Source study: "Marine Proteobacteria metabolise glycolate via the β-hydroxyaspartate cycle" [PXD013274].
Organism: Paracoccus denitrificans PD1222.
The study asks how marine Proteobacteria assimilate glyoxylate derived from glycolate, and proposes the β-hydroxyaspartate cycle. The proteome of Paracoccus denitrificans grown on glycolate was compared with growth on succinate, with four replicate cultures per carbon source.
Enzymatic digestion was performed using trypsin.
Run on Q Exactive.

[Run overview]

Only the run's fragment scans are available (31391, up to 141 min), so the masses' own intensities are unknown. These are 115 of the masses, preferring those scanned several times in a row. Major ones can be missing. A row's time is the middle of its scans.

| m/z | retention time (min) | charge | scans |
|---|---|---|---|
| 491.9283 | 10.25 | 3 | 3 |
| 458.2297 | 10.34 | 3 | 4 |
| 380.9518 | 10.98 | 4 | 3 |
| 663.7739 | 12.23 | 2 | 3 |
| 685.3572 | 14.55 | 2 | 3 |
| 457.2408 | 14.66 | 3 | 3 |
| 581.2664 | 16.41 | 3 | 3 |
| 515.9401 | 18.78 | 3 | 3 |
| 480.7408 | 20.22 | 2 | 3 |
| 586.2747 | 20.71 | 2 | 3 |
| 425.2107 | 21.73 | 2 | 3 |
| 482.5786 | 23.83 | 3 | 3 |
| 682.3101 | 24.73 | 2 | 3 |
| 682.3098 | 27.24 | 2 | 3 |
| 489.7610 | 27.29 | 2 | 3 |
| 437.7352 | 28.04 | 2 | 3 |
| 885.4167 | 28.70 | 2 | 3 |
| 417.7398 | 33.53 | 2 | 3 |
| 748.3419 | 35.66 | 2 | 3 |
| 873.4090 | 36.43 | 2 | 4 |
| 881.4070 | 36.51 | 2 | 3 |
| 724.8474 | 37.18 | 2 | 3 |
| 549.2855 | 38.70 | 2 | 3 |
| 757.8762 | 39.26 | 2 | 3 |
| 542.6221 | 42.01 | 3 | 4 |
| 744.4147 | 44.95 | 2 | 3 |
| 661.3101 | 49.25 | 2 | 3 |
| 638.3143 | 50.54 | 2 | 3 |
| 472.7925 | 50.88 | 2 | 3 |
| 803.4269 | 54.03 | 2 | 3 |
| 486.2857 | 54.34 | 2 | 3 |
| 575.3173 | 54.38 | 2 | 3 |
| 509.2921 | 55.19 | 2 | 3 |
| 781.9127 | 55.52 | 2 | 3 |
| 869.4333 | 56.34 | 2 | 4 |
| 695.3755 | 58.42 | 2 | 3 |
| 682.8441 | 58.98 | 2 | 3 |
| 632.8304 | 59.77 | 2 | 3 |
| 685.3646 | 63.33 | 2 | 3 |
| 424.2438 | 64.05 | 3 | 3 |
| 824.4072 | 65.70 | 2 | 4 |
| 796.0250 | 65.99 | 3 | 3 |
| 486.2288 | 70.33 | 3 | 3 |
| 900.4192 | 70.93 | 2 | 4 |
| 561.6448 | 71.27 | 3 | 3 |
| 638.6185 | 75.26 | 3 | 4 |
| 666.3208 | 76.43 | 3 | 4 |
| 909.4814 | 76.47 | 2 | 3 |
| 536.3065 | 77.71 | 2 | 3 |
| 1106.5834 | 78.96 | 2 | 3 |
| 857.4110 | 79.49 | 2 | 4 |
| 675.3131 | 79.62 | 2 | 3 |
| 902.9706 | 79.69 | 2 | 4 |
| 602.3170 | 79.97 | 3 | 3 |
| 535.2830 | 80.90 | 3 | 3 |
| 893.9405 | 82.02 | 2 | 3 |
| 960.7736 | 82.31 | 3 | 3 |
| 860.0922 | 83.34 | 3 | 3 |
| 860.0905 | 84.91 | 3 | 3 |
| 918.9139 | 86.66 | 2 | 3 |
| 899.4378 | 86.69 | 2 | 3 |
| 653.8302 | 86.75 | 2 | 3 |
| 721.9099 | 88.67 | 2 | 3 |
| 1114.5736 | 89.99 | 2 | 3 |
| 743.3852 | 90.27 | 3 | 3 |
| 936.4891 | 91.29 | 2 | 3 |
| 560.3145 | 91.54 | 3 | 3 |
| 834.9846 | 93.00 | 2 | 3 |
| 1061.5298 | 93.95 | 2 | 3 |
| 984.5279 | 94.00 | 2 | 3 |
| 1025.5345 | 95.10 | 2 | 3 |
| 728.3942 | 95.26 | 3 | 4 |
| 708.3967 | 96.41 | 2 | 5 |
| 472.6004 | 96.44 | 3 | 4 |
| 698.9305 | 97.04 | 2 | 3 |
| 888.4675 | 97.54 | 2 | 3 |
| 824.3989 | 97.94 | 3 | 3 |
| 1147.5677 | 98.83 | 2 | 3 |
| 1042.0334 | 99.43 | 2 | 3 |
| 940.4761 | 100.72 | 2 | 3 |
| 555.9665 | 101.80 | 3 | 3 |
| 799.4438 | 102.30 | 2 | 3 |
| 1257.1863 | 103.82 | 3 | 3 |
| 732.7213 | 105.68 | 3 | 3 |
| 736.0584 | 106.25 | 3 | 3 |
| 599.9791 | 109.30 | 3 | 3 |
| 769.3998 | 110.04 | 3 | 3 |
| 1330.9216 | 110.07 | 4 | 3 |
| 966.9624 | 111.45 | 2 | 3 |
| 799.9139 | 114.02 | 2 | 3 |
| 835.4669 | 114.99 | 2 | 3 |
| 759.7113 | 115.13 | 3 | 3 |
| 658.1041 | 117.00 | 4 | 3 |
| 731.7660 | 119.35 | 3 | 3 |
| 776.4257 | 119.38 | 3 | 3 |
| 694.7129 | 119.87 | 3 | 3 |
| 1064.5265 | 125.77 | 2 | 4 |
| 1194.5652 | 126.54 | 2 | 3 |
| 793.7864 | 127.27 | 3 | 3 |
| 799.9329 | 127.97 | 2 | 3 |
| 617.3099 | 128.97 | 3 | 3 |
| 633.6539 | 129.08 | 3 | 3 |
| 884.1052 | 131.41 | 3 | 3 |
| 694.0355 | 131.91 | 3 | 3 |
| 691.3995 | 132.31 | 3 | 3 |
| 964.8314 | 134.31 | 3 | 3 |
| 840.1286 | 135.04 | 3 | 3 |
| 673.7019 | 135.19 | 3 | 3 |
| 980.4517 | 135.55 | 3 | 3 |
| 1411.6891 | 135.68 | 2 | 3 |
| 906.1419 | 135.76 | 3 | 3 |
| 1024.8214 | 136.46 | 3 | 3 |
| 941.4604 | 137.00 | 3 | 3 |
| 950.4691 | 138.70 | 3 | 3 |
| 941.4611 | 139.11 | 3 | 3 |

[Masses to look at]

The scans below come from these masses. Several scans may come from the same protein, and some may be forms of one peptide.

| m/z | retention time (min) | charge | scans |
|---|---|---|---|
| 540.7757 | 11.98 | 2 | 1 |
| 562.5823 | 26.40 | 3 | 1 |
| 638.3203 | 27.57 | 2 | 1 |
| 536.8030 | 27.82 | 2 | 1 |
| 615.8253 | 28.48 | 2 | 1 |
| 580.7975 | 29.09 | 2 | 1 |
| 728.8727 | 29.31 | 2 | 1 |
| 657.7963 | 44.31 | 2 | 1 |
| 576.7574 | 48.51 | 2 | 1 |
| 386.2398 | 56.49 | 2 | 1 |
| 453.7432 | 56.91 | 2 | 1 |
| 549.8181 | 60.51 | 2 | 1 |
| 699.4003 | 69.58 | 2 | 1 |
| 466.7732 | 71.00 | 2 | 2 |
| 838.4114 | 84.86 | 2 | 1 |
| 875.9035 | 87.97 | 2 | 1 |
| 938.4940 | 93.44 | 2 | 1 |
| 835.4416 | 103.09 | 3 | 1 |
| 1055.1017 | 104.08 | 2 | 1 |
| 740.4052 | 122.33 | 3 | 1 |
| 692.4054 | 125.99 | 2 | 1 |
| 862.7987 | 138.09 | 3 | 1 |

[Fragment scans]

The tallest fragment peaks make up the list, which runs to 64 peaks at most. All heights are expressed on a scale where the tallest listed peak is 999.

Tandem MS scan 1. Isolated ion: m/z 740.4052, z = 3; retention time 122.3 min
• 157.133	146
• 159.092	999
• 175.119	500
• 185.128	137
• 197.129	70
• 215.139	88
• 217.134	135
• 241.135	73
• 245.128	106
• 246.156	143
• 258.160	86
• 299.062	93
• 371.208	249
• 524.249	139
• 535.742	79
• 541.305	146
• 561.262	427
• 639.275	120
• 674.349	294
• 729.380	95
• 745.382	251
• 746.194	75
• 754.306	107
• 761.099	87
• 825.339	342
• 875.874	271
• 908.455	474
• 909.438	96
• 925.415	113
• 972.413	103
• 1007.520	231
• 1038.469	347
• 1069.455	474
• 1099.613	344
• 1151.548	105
Ions assigned: 175.119 = y1, 246.156 = y2, 541.305 = b11-H2O^2, 561.262 = y5, 674.349 = y6, 745.382 = y7, 908.455 = y8, 1007.520 = y9, 1099.613 = b11
Top candidate: RVLSLGGSVTEIVYALGEEAR
Certainty: very likely
Other contenders: none

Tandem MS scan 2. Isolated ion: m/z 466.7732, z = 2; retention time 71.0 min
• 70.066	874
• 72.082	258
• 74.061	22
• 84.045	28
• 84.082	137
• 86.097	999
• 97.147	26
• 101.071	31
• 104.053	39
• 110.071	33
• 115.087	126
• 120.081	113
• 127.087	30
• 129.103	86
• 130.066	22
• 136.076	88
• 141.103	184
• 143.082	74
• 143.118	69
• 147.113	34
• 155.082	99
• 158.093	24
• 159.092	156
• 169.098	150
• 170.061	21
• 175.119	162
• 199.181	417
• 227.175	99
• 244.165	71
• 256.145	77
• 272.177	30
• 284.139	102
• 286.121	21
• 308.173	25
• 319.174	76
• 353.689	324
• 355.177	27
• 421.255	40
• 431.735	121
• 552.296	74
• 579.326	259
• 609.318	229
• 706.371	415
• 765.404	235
Ions assigned: 70.066 = imm. P, 72.082 = imm. V, 86.097 = imm. L/I, 104.053 = imm. M, 120.081 = imm. F, 127.087 = internal-PG-CO, 155.082 = internal-PG, 158.093 = y1-NH3, 175.119 = y1, 199.181 = a2, 227.175 = b2, 286.121 = internal-PGM, 353.689 = y6^2, 421.255 = y3, 552.296 = y4, 609.318 = y5, 706.371 = y6
Top candidate: ILPGMFVR
Certainty: near certain
Other contenders: none

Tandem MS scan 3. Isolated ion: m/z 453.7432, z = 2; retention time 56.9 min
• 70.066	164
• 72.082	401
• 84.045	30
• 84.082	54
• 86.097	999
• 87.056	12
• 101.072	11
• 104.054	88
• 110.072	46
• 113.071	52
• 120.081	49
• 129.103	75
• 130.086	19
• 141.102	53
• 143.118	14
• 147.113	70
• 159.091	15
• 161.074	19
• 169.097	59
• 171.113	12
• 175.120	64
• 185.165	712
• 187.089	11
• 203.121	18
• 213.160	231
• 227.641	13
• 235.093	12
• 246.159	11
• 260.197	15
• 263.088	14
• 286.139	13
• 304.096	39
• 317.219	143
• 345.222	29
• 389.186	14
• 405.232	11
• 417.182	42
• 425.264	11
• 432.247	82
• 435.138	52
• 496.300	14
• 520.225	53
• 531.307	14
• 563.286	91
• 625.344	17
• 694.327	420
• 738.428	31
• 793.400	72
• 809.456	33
Ions assigned: 72.082 = imm. V, 84.082 = imm. K-NH3, 86.097 = imm. L/I, 104.054 = imm. M, 129.103 = y1-H2O, 130.086 = y1-NH3, 143.118 = internal-GL-CO, 147.113 = y1, 171.113 = internal-GL, 185.165 = a2, 213.160 = b2, 235.093 = internal-MM-CO, 260.197 = y2, 263.088 = internal-MM, 286.139 = internal-DGL, 304.096 = internal-MDG, 317.219 = y3, 417.182 = internal-MDGL, 432.247 = y4, 435.138 = internal-MMDG, 563.286 = y5, 694.327 = y6, 793.400 = y7
Top candidate: LVMMDGLK
Certainty: near certain
Other contenders: none

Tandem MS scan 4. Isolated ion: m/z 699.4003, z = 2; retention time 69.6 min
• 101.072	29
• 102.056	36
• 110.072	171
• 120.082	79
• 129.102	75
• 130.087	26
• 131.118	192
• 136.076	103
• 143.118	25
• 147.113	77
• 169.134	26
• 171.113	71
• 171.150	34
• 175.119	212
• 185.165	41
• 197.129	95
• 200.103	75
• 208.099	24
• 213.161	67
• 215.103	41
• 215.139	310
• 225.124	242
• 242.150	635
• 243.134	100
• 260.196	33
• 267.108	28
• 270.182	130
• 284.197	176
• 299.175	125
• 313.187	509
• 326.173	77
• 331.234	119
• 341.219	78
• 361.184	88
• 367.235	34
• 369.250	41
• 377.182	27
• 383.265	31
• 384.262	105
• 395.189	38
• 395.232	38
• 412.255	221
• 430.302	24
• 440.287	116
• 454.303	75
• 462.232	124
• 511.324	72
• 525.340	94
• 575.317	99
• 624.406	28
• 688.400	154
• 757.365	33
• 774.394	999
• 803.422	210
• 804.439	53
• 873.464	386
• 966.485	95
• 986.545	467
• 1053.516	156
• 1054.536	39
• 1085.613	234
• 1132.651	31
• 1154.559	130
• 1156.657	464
Ions assigned: 101.072 = imm. Q, 143.118 = internal-AV-CO, 169.134 = internal-VP-CO, 171.113 = internal-AV, 175.119 = y1, 185.165 = internal-VL-CO, 197.129 = internal-VP, 200.103 = internal-QA, 213.161 = internal-VL, 225.124 = b2-NH3, 242.150 = b2, 284.197 = internal-AVL, 313.187 = b3, 383.265 = internal-AVLV, 384.262 = a4, 395.232 = b4-NH3, 412.255 = b4, 525.340 = b5, 624.406 = b6, 757.365 = y7-NH3, 774.394 = y7, 873.464 = y8, 986.545 = y9, 1085.613 = y10, 1156.657 = y11
Top candidate: IQAVLVPQMAATR
Certainty: near certain
Other contenders: none

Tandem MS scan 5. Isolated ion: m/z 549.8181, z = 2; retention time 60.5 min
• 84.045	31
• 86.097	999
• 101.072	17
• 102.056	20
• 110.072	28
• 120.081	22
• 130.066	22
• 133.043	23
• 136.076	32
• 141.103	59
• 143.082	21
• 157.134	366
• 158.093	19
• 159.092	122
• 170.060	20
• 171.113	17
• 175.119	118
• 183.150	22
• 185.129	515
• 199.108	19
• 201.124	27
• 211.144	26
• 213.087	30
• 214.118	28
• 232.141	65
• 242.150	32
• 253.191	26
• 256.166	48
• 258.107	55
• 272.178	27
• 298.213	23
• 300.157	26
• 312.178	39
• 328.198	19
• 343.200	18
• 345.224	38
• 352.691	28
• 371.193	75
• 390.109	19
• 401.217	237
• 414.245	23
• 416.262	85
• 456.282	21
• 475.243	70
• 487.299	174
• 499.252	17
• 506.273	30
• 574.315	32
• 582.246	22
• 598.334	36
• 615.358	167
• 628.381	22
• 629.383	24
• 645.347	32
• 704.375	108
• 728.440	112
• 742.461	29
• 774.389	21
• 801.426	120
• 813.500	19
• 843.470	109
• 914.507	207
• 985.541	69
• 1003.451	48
Ions assigned: 84.045 = imm. Q-NH3, 86.097 = imm. L/I, 101.072 = imm. Q, 143.082 = internal-AA, 157.134 = a2, 158.093 = y1-NH3, 171.113 = internal-LG, 175.119 = y1, 185.129 = b2, 232.141 = y2, 242.150 = internal-LQ, 256.166 = b3, 258.107 = internal-AAD, 300.157 = internal-ADL, 328.198 = y3-NH3, 343.200 = a4, 345.224 = y3, 371.193 = b4, 416.262 = y4, 487.299 = y5, 598.334 = y6-NH3, 615.358 = y6, 728.440 = y7, 843.470 = y8, 914.507 = y9, 985.541 = y10
Top candidate: LAADLQAALGR
Certainty: near certain
Other contenders: none
Likely also present: LAIWC[Carbamidomethyl]GGDEAVYHR, charge 3, m/z 549.60; its peaks: 298.213 = b3, 312.178 = y2, 475.243 = y3, 645.347 = y5, 774.389 = y6

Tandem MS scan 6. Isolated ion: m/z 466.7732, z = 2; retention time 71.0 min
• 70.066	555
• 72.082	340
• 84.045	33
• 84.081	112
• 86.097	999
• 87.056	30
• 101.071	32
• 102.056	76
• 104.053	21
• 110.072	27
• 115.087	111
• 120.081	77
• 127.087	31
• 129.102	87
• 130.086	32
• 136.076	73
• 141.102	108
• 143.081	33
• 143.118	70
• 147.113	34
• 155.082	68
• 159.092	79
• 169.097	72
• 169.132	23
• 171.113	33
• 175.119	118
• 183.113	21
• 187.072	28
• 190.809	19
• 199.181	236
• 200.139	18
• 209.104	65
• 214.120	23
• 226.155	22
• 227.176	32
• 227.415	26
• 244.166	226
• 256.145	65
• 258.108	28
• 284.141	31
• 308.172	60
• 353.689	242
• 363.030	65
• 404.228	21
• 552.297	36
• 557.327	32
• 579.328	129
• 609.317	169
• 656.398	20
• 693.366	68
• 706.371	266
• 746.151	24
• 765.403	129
The same precursor as scan 2 and at about the same time. The peaks in common include scan 2's b2, y1, y4, y5, y6 and y6^2.
Ions assigned: 70.066 = imm. P, 72.082 = imm. V, 86.097 = imm. L/I, 104.053 = imm. M, 120.081 = imm. F, 127.087 = internal-PG-CO, 155.082 = internal-PG, 175.119 = y1, 199.181 = a2, 227.176 = b2, 353.689 = y6^2, 404.228 = y3-NH3, 552.297 = y4, 609.317 = y5, 706.371 = y6
Top candidate: ILPGMFVR
Certainty: very likely
Other contenders: none

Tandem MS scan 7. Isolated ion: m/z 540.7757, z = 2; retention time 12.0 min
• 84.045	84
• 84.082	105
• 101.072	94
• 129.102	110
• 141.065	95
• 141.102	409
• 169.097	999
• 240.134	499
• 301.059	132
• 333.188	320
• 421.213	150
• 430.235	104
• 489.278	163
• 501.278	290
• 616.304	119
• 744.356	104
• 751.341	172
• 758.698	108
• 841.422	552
Ions assigned: 84.045 = imm. Q-NH3, 101.072 = imm. Q, 141.102 = a2, 169.097 = b2, 240.134 = b3, 421.213 = y8^2, 430.235 = y4, 501.278 = y5, 616.304 = y6, 744.356 = y7, 841.422 = y8
Top candidate: PAAPQDASPAR
Certainty: very likely
Other contenders: none

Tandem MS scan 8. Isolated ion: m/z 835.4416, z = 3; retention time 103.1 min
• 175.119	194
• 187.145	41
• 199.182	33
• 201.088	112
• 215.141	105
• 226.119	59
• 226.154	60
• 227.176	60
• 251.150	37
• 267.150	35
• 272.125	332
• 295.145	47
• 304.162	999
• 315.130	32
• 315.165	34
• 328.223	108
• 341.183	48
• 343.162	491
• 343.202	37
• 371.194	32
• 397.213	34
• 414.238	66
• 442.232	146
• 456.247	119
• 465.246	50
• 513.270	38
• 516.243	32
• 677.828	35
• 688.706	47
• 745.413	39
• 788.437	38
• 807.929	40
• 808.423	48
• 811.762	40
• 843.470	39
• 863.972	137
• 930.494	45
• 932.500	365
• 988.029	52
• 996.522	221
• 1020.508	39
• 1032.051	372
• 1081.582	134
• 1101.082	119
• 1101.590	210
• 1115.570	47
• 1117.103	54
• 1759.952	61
Ions assigned: 175.119 = y1, 199.182 = internal-LI-CO, 201.088 = internal-AE, 227.176 = internal-LI, 251.150 = internal-HL, 272.125 = b3, 304.162 = y2, 315.165 = a4, 343.162 = b4, 371.194 = internal-AEAV, 414.238 = a5, 442.232 = b5, 465.246 = y8^2, 513.270 = b6, 516.243 = y4, 807.929 = b16-H2O^2, 808.423 = b16-NH3^2, 811.762 = y22^3, 863.972 = y15^2, 932.500 = y16^2, 988.029 = y17-NH3^2, 996.522 = y17^2, 1020.508 = b10, 1032.051 = y18^2, 1081.582 = y19^2, 1101.082 = b21^2, 1101.590 = b21^2 13C, 1117.103 = y20^2
Top candidate: AAEAVAQHLESLILEGSLRPDER
Certainty: near certain
Other contenders: none

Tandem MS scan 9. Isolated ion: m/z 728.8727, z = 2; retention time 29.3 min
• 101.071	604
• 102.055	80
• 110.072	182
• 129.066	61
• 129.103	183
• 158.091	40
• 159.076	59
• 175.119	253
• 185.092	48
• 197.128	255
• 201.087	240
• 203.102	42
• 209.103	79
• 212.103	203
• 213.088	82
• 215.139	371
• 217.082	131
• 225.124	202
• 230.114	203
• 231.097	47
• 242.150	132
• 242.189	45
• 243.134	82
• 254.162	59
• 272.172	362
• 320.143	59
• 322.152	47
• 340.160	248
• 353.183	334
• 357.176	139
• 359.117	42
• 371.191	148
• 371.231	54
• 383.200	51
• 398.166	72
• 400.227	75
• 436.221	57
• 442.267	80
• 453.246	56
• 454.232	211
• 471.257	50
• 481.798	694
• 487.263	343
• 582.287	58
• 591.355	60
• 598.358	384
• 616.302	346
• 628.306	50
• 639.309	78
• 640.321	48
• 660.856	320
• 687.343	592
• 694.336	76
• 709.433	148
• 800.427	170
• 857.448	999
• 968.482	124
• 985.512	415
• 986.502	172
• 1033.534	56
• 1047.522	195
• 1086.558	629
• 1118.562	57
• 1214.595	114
Ions assigned: 101.071 = imm. Q, 102.055 = a1, 158.091 = y1-NH3, 175.119 = y1, 201.087 = internal-AE, 212.103 = internal-QT-H2O, 215.139 = a2, 217.082 = internal-ES, 225.124 = b2-H2O, 230.114 = internal-QT, 242.150 = internal-LQ, 243.134 = b2, 254.162 = y2-H2O, 272.172 = y2, 353.183 = b3-H2O, 371.191 = b3, 383.200 = y3-NH3, 400.227 = y3, 454.232 = b4-H2O, 471.257 = internal-LQTQ, 487.263 = y4, 582.287 = b5-H2O, 616.302 = y5, 639.309 = b6-H2O, 687.343 = y6, 800.427 = y7, 857.448 = y8, 968.482 = y9-NH3, 985.512 = y9, 1086.558 = y10
Top candidate: ELQTQGLAESQPR
Certainty: near certain
Other contenders: none

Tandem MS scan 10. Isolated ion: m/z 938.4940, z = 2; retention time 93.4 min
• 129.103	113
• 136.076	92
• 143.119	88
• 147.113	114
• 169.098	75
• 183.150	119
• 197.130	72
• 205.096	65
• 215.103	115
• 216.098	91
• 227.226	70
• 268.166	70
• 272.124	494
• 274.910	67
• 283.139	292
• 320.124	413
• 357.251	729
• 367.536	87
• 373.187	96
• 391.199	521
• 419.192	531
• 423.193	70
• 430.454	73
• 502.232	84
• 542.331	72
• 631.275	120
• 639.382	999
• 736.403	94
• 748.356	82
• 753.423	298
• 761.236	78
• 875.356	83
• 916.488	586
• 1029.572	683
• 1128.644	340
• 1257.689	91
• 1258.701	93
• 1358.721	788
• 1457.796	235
Ions assigned: 129.103 = y1-H2O, 136.076 = imm. Y, 147.113 = y1, 205.096 = internal-GF, 215.103 = b2, 272.124 = b3, 283.139 = internal-PGQ, 320.124 = internal-DGF, 357.251 = y3, 391.199 = a4, 419.192 = b4, 542.331 = y5, 639.382 = y6, 736.403 = y7-NH3, 748.356 = b7, 753.423 = y7, 916.488 = y8, 1029.572 = y9, 1128.644 = y10, 1257.689 = y11, 1258.701 = y11 13C, 1358.721 = y12, 1457.796 = y13
Top candidate: VDGFVTEVLYNPGQPIK
Certainty: near certain
Other contenders: none

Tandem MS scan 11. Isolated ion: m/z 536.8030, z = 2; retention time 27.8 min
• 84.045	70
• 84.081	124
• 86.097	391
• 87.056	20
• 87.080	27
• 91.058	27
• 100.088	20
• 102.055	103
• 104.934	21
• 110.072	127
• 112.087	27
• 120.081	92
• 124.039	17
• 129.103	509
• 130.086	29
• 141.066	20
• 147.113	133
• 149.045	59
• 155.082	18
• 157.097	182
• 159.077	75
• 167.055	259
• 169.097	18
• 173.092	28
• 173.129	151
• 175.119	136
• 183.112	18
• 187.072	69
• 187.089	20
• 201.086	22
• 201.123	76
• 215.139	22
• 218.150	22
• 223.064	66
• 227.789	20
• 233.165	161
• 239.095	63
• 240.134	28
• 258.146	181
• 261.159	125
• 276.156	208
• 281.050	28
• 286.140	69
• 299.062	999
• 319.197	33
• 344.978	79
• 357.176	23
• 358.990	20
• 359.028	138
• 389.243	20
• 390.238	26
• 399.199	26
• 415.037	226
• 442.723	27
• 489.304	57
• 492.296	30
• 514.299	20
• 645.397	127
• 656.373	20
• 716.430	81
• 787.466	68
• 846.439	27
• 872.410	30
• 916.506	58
Ions assigned: 84.045 = imm. E-H2O, 84.081 = imm. K-NH3, 102.055 = imm. E, 129.103 = a2, 130.086 = y1-NH3, 147.113 = y1, 157.097 = b2, 201.123 = y2-NH3, 218.150 = y2, 258.146 = a3, 286.140 = b3, 319.197 = y3, 357.176 = b4, 390.238 = y4, 489.304 = y5, 645.397 = y7, 716.430 = y8, 787.466 = y9, 916.506 = y10
Top candidate: GVEAAGVVATAK
Certainty: near certain
Other contenders: none

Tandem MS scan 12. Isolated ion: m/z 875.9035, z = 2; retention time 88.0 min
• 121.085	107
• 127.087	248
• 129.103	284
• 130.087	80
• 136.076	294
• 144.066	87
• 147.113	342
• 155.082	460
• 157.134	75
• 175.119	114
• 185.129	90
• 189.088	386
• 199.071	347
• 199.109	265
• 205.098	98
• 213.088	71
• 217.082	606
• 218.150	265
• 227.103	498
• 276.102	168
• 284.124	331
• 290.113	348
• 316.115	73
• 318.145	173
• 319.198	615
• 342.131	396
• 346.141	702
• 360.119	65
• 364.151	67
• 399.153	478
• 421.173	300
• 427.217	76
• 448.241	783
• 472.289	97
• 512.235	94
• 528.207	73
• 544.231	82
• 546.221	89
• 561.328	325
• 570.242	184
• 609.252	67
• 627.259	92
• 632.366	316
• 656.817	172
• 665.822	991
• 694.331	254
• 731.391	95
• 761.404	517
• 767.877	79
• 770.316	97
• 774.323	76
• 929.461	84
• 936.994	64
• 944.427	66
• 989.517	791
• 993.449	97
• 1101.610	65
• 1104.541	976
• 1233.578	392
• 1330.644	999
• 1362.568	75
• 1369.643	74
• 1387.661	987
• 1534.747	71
Ions assigned: 127.087 = internal-GP-CO, 129.103 = y1-H2O, 130.087 = y1-NH3, 147.113 = y1, 155.082 = internal-GP, 157.134 = internal-AI-CO, 185.129 = internal-AI, 189.088 = a2, 199.071 = b2-H2O, 199.109 = internal-PE-CO, 205.098 = internal-FG, 217.082 = b2, 218.150 = y2, 227.103 = internal-PE, 284.124 = internal-GPE, 316.115 = internal-DEA, 319.198 = y3, 342.131 = internal-PED, 346.141 = b3-H2O, 364.151 = b3, 399.153 = internal-GPED, 421.173 = b4, 448.241 = y4, 561.328 = y5, 570.242 = internal-PEDLD, 632.366 = y6, 656.817 = y12-H2O^2, 665.822 = y12^2, 694.331 = y13^2, 761.404 = y7, 767.877 = y14^2, 989.517 = y9, 1104.541 = y10, 1233.578 = y11, 1330.644 = y12, 1369.643 = y13-H2O, 1387.661 = y13, 1534.747 = y14
Top candidate: DTFGPEDLDEAIETAK
Certainty: near certain
Other contenders: none

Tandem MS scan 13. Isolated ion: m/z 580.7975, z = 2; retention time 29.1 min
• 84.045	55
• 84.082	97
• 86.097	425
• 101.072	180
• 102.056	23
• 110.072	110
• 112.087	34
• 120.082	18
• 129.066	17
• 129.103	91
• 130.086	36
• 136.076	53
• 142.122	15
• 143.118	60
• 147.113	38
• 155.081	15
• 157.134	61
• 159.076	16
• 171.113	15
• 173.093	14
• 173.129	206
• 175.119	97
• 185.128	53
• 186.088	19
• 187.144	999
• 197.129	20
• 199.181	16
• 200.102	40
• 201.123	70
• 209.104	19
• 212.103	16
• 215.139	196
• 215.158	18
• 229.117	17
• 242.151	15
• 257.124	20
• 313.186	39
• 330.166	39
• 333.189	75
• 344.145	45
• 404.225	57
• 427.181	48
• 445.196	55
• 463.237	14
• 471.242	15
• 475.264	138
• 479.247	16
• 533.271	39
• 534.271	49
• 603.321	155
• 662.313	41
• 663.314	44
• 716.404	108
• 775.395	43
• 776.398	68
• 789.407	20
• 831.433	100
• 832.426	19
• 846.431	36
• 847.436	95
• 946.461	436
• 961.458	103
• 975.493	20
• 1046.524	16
Ions assigned: 84.045 = imm. Q-NH3, 86.097 = imm. L/I, 101.072 = imm. Q, 112.087 = imm. R-NH3, 159.076 = internal-AS, 175.119 = y1, 187.144 = a2, 197.129 = b2-H2O, 200.102 = internal-QA, 201.123 = internal-ID-CO, 215.139 = b2, 229.117 = internal-ID, 242.151 = internal-LQ, 313.186 = internal-LQA, 330.166 = b3, 333.189 = y3, 344.145 = internal-IDD, 404.225 = y4, 427.181 = b4-H2O, 445.196 = b4, 475.264 = y5, 603.321 = y6, 716.404 = y7, 831.433 = y8, 946.461 = y9
Top candidate: TIDDLQAASAR
Certainty: near certain
Other contenders: none

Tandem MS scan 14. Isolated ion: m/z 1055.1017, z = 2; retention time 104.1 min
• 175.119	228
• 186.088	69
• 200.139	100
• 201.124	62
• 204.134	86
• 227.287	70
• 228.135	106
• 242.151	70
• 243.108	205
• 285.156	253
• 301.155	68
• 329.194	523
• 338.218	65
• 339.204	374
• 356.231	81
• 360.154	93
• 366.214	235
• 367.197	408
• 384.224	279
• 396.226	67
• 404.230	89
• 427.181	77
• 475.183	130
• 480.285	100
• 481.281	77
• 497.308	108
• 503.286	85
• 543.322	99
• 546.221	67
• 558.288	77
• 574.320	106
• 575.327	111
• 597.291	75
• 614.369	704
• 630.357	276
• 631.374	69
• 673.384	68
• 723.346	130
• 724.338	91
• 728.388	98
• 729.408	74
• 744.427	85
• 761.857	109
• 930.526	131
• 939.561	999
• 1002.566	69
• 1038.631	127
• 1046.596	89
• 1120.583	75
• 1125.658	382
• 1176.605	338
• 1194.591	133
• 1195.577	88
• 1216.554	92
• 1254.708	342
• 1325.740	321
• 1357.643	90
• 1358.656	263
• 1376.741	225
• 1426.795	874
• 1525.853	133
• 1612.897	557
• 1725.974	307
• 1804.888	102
Ions assigned: 175.119 = y1, 200.139 = a2, 201.124 = internal-IS, 228.135 = b2, 285.156 = b3, 329.194 = y3, 356.231 = a4, 366.214 = b4-H2O, 367.197 = b4-NH3, 384.224 = b4, 480.285 = b5-NH3, 497.308 = b5, 543.322 = y5, 630.357 = y6, 939.561 = y9, 1038.631 = y10, 1046.596 = p-NH3^2, 1125.658 = y11, 1254.708 = y12, 1325.740 = y13, 1426.795 = y14, 1525.853 = y15, 1612.897 = y16, 1725.974 = y17
Top candidate: QVGVISVTAESVPLVSTLPGR
Certainty: near certain
Other contenders: none
Likely also present: GHETGQIIGSDVYPFDDAEQASVAVAALDGK, charge 3, m/z 1054.17; its peaks: 204.134 = y2, 503.286 = y5, 574.320 = y6, 673.384 = y7, 723.346 = b7, 744.427 = y8, 930.526 = y10, 1357.643 = b13

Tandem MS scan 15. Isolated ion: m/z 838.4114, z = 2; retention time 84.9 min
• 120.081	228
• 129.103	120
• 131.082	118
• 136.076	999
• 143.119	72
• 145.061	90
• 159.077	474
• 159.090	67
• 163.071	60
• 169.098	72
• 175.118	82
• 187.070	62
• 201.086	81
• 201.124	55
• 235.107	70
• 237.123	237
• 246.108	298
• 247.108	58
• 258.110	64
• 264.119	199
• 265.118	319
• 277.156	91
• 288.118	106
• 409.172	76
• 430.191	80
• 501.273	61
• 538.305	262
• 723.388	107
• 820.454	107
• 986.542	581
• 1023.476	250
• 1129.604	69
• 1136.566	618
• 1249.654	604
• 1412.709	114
Ions assigned: 131.082 = a2, 136.076 = imm. Y, 145.061 = y2-H2O, 159.077 = b2, 163.071 = y2, 187.070 = internal-GE, 201.086 = internal-EA, 237.123 = internal-YT-CO, 246.108 = y3-H2O, 247.108 = internal-YT-H2O, 258.110 = internal-GEA, 264.119 = y3, 265.118 = internal-YT, 277.156 = internal-IY, 288.118 = b3, 409.172 = y4-H2O, 430.191 = b5, 1023.476 = b10, 1136.566 = b11, 1249.654 = b12, 1412.709 = b13
Top candidate: TGEAAVELHDLIYTGS
Certainty: near certain
Other contenders: none

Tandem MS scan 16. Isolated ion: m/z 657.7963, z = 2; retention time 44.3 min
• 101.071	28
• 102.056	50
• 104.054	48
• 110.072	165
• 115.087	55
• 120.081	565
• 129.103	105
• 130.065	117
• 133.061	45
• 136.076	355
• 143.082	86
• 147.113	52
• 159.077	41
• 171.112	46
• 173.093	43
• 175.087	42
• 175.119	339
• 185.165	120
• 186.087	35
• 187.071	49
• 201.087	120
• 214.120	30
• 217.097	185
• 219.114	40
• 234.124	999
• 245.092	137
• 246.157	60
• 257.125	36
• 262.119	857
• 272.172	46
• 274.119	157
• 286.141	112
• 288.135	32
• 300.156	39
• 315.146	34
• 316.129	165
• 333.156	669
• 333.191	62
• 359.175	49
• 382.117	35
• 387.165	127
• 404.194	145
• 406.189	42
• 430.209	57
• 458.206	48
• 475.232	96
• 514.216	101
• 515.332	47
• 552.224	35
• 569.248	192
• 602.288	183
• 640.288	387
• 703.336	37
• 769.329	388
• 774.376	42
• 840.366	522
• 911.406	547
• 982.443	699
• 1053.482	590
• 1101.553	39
Ions assigned: 102.056 = imm. E, 115.087 = internal-AA-CO, 120.081 = imm. F, 136.076 = imm. Y, 143.082 = internal-AA, 173.093 = internal-AE-CO, 175.119 = y1, 201.087 = internal-AE, 214.120 = internal-AAA, 219.114 = internal-FA, 234.124 = a2, 245.092 = b2-NH3, 246.157 = y2, 262.119 = b2, 315.146 = b3-H2O, 316.129 = b3-NH3, 333.156 = b3, 387.165 = b4-NH3, 404.194 = b4, 406.189 = y3, 458.206 = b5-NH3, 475.232 = b5, 552.224 = y4-NH3, 569.248 = y4, 640.288 = y5, 769.329 = y6, 840.366 = y7, 911.406 = y8, 982.443 = y9, 1053.482 = y10
Top candidate: NFAAAAEAYC[Carbamidomethyl]AR
Certainty: near certain
Other contenders: none

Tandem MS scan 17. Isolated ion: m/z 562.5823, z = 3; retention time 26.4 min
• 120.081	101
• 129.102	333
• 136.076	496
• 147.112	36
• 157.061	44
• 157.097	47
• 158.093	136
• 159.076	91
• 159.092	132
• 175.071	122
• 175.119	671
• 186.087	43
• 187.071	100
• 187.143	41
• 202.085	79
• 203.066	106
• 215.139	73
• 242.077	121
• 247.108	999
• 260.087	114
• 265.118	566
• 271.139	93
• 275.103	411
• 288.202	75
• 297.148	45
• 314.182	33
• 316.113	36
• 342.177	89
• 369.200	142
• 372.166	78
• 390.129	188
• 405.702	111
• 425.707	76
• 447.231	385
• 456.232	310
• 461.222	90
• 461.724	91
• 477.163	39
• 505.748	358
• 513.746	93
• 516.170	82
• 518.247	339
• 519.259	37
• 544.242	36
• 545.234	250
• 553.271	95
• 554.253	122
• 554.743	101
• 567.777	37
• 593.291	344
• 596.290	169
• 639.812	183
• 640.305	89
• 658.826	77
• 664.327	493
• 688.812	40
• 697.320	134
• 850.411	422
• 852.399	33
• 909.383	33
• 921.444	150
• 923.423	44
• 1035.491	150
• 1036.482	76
Ions assigned: 129.102 = internal-GV-CO, 136.076 = imm. Y, 157.097 = internal-GV, 158.093 = y1-NH3, 159.092 = imm. W, 175.071 = internal-DS-CO, 175.119 = y1, 186.087 = internal-NA, 203.066 = internal-DS, 242.077 = internal-DSG-H2O, 260.087 = internal-DSG, 265.118 = a2, 271.139 = internal-GVN, 275.103 = b2-H2O, 297.148 = y5^2, 342.177 = internal-GVNA, 369.200 = y3, 372.166 = internal-NAW, 390.129 = b3-H2O, 425.707 = y7^2, 456.232 = y4, 461.222 = y8^2, 461.724 = y8^2 13C, 477.163 = b4-H2O, 518.247 = y9^2, 567.777 = y10^2, 593.291 = y5, 596.290 = y11^2, 639.812 = y12^2, 664.327 = y6, 688.812 = y13-NH3^2, 697.320 = y13^2, 850.411 = y7, 921.444 = y8, 1035.491 = y9
Top candidate: EYDSGVNAWAHSGHR
Certainty: very likely
Other contenders: none

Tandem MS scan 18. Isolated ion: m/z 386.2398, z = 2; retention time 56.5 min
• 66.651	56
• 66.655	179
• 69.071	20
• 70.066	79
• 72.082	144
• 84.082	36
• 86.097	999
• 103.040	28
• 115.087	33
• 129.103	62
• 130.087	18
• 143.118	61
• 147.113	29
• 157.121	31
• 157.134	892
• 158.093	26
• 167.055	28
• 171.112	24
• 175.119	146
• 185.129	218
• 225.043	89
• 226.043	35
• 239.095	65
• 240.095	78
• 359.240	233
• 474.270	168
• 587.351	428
Ions assigned: 86.097 = imm. L/I, 157.134 = a2, 158.093 = y1-NH3, 175.119 = y1, 185.129 = b2, 359.240 = y3, 474.270 = y4, 587.351 = y5
Top candidate: AILDALR
Certainty: very likely
Other contenders: none

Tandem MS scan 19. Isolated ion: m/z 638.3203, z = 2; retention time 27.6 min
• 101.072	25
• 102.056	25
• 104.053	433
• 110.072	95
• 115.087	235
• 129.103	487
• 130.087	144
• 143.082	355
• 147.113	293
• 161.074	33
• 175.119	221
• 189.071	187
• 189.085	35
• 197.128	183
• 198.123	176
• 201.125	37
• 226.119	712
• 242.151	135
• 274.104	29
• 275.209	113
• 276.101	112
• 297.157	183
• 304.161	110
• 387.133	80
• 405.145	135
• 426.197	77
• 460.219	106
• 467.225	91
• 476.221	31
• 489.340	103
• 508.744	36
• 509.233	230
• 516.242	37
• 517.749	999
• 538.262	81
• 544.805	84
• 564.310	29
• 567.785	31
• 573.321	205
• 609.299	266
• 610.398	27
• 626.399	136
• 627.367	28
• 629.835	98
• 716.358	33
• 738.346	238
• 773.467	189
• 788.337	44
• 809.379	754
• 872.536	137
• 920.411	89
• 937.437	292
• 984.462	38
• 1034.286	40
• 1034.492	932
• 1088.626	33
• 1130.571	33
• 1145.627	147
Ions assigned: 101.072 = imm. Q, 102.056 = imm. E, 115.087 = a2, 143.082 = b2, 175.119 = y1, 197.128 = internal-VP, 198.123 = internal-PQ-CO, 226.119 = internal-PQ, 242.151 = b3, 297.157 = internal-PQA, 304.161 = y2, 426.197 = internal-PQAE, 460.219 = y8-H2O^2, 467.225 = y3, 508.744 = y9-H2O^2, 509.233 = y9-NH3^2, 517.749 = y9^2, 538.262 = y4, 609.299 = y5, 738.346 = y6, 809.379 = y7, 920.411 = y8-NH3, 937.437 = y8, 1034.492 = y9
Top candidate: AAVPQAEAAYER
Certainty: near certain
Other contenders: none

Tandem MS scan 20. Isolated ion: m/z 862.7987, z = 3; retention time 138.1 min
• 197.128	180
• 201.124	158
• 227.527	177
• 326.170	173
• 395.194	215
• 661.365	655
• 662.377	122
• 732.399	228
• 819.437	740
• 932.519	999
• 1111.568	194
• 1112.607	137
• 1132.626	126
Ions assigned: 197.128 = internal-PV, 201.124 = internal-LS, 326.170 = internal-PVE, 661.365 = y6, 732.399 = y7, 819.437 = y8, 932.519 = y9, 1111.568 = b11-H2O, 1132.626 = y11
Top candidate: QLSGLIDLGTMPVESIISAGQTVTR
Certainty: toss-up
Other contenders: none

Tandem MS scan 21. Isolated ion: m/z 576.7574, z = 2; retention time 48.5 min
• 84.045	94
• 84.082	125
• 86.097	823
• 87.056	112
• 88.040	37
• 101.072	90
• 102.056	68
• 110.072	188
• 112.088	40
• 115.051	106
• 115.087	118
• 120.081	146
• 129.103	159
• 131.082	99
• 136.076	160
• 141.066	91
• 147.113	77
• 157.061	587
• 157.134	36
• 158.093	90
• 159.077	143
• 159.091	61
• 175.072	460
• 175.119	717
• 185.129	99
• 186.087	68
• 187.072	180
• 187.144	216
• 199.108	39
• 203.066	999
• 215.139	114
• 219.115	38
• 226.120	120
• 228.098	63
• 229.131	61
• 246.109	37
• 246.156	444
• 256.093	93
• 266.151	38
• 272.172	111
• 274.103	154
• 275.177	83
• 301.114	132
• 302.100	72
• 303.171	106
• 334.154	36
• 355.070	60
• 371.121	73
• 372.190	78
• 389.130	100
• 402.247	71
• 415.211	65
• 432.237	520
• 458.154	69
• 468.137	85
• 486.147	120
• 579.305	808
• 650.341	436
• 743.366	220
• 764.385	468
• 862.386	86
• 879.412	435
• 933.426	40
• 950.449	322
Ions assigned: 87.056 = imm. N, 88.040 = imm. D, 112.088 = imm. R-NH3, 120.081 = imm. F, 158.093 = y1-NH3, 159.077 = internal-DA-CO, 159.091 = imm. W, 175.072 = a2, 175.119 = y1, 186.087 = internal-NA, 187.072 = internal-DA, 203.066 = b2, 219.115 = internal-AF, 229.131 = y2-NH3, 246.109 = a3, 246.156 = y2, 256.093 = b3-H2O, 274.103 = b3, 301.114 = internal-ADN, 302.100 = internal-DAD, 334.154 = internal-FW, 371.121 = b4-H2O, 389.130 = b4, 415.211 = y3-NH3, 432.237 = y3, 486.147 = b5-NH3, 579.305 = y4, 650.341 = y5, 764.385 = y6, 862.386 = y7-NH3, 879.412 = y7, 933.426 = y8-NH3, 950.449 = y8
Top candidate: SDADNAFWAR
Certainty: near certain
Other contenders: none

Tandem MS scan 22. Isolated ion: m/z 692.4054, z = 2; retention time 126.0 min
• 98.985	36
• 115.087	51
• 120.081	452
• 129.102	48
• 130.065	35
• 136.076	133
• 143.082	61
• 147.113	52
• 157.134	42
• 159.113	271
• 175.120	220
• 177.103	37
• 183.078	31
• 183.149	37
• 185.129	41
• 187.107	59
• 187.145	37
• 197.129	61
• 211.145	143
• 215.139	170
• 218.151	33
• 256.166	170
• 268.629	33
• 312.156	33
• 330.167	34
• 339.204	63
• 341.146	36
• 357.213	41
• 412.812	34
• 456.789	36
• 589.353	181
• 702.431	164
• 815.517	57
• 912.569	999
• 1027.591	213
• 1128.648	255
Ions assigned: 115.087 = a2, 143.082 = b2, 157.134 = internal-AI-CO, 175.120 = y1, 183.149 = internal-PL-CO, 185.129 = internal-AI, 187.145 = internal-IT-CO, 197.129 = internal-IT-H2O, 211.145 = internal-PL, 215.139 = internal-IT, 256.166 = b3, 312.156 = internal-ITD-H2O, 330.167 = internal-ITD, 339.204 = b4-H2O, 357.213 = b4, 456.789 = y8^2, 589.353 = y5, 702.431 = y6, 815.517 = y7, 912.569 = y8, 1027.591 = y9, 1128.648 = y10
Top candidate: AAITDPLIAMLVR
Certainty: near certain
Other contenders: none

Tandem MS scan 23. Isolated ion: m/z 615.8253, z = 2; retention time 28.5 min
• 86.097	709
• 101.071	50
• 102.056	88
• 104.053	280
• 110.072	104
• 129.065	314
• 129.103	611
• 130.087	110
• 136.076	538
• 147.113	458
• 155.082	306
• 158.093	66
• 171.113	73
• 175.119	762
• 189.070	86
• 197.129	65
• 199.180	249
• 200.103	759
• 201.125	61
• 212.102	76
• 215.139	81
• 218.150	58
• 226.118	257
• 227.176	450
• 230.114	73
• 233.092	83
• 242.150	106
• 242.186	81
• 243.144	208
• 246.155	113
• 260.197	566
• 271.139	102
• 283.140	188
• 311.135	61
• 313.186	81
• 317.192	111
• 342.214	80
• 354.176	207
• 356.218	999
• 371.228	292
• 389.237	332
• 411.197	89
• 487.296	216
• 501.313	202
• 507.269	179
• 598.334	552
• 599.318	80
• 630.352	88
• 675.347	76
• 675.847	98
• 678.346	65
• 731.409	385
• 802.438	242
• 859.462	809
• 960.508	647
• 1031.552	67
Ions assigned: 86.097 = imm. L/I, 101.071 = a2, 102.056 = imm. E, 129.065 = b2, 158.093 = y1-NH3, 175.119 = y1, 200.103 = b3, 212.102 = internal-ATG-H2O, 230.114 = internal-ATG, 243.144 = a4, 246.155 = y2, 271.139 = b4, 317.192 = y3, 354.176 = b5-H2O, 411.197 = b6-H2O, 501.313 = y5, 507.269 = y11-H2O^2, 630.352 = y6, 731.409 = y7, 802.438 = y8, 859.462 = y9, 960.508 = y10, 1031.552 = y11
Top candidate: AGAATGATEALAAR
Certainty: near certain
Other contenders: none

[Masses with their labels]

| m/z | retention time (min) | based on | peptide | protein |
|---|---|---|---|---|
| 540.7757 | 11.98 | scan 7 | PAAPQDASPAR | - |
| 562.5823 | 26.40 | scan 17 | EYDSGVNAWAHSGHR | DUF3775 domain-containing protein (A1B5K1) |
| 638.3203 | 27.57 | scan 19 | AAVPQAEAAYER | Efflux transporter, RND family, MFP subunit (A1B7M4) |
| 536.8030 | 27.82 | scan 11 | GVEAAGVVATAK | beta-N-acetylhexosaminidase (A1B110) |
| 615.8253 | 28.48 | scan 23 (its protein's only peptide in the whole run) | AGAATGATEALAAR | Uncharacterized protein (A1B2T3) (rests on one peptide) |
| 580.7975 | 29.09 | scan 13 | TIDDLQAASAR | Transcriptional regulator, GntR family (A1B1Y8) |
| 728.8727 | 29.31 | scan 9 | ELQTQGLAESQPR | Transcriptional regulator, GntR family (A1B1Y8) |
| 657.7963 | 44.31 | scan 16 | NFAAAAEAYC[Carbamidomethyl]AR | Arginine transporter (A1BAD9) |
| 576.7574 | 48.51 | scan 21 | SDADNAFWAR | Arginine transporter (A1BAD9) |
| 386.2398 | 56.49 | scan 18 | AILDALR | Transcriptional regulator, GntR family (A1B1Y8) |
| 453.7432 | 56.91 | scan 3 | LVMMDGLK | Periplasmic binding protein (A1B9S3) |
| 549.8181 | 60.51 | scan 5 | LAADLQAALGR | Periplasmic binding protein (A1B9S3) |
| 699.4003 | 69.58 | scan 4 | IQAVLVPQMAATR | Efflux transporter, RND family, MFP subunit (A1B7M4) |
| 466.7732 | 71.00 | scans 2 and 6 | ILPGMFVR | Efflux transporter, RND family, MFP subunit (A1B7M4) |
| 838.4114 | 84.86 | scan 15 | TGEAAVELHDLIYTGS | Periplasmic binding protein (A1B9S3) |
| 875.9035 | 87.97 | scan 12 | DTFGPEDLDEAIETAK | DUF3775 domain-containing protein (A1B5K1) |
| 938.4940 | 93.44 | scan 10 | VDGFVTEVLYNPGQPIK | Efflux transporter, RND family, MFP subunit (A1B7M4) |
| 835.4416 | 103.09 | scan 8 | AAEAVAQHLESLILEGSLRPDER | Pyruvate dehydrogenase complex repressor (A1BAC0) |
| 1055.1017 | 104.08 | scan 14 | QVGVISVTAESVPLVSTLPGR | Efflux transporter, RND family, MFP subunit (A1B7M4) |
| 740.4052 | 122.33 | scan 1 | RVLSLGGSVTEIVYALGEEAR | Periplasmic binding protein (A1B9S3) |
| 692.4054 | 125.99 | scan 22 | AAITDPLIAMLVR | Pyruvate dehydrogenase complex repressor (A1BAC0) |
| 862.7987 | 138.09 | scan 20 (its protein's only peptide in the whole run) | QLSGLIDLGTMPVESIISAGQTVTR (uncertain) | HlyC/CorC family transporter (A1B6Q1), if the peptide is right (rests on one peptide) |

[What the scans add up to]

- Scans 1, 3, 5 and 15: 4 peptides of Periplasmic binding protein (Pden_4203, A1B9S3). These scans cover residues 25-45, 142-152, 261-268 and 276-291 of its 291 residues.
- Scans 2, 4, 6, 10, 14 and 19: 5 peptides of Efflux transporter, RND family, MFP subunit (Pden_3447, A1B7M4). These scans cover residues 37-57, 70-86, 115-126, 283-290 and 298-310 of its 390 residues.
- Scans 8 and 22: 2 peptides of Pyruvate dehydrogenase complex repressor (Pden_4400, A1BAC0). These scans cover residues 11-33 and 80-92 of its 269 residues.
- Scans 9, 13 and 18: 3 peptides of Transcriptional regulator, GntR family (Pden_1431, A1B1Y8). These scans cover residues 54-66, 148-158 and 178-184 of its 222 residues.
- Scans 12 and 17: 2 peptides of DUF3775 domain-containing protein (Pden_2711, A1B5K1). These scans cover residues 18-32 and 65-80 of its 123 residues.
- Scans 16 and 21: 2 peptides of Arginine transporter (Pden_4419, A1BAD9). These scans cover residues 98-107 and 110-121 of its 121 residues.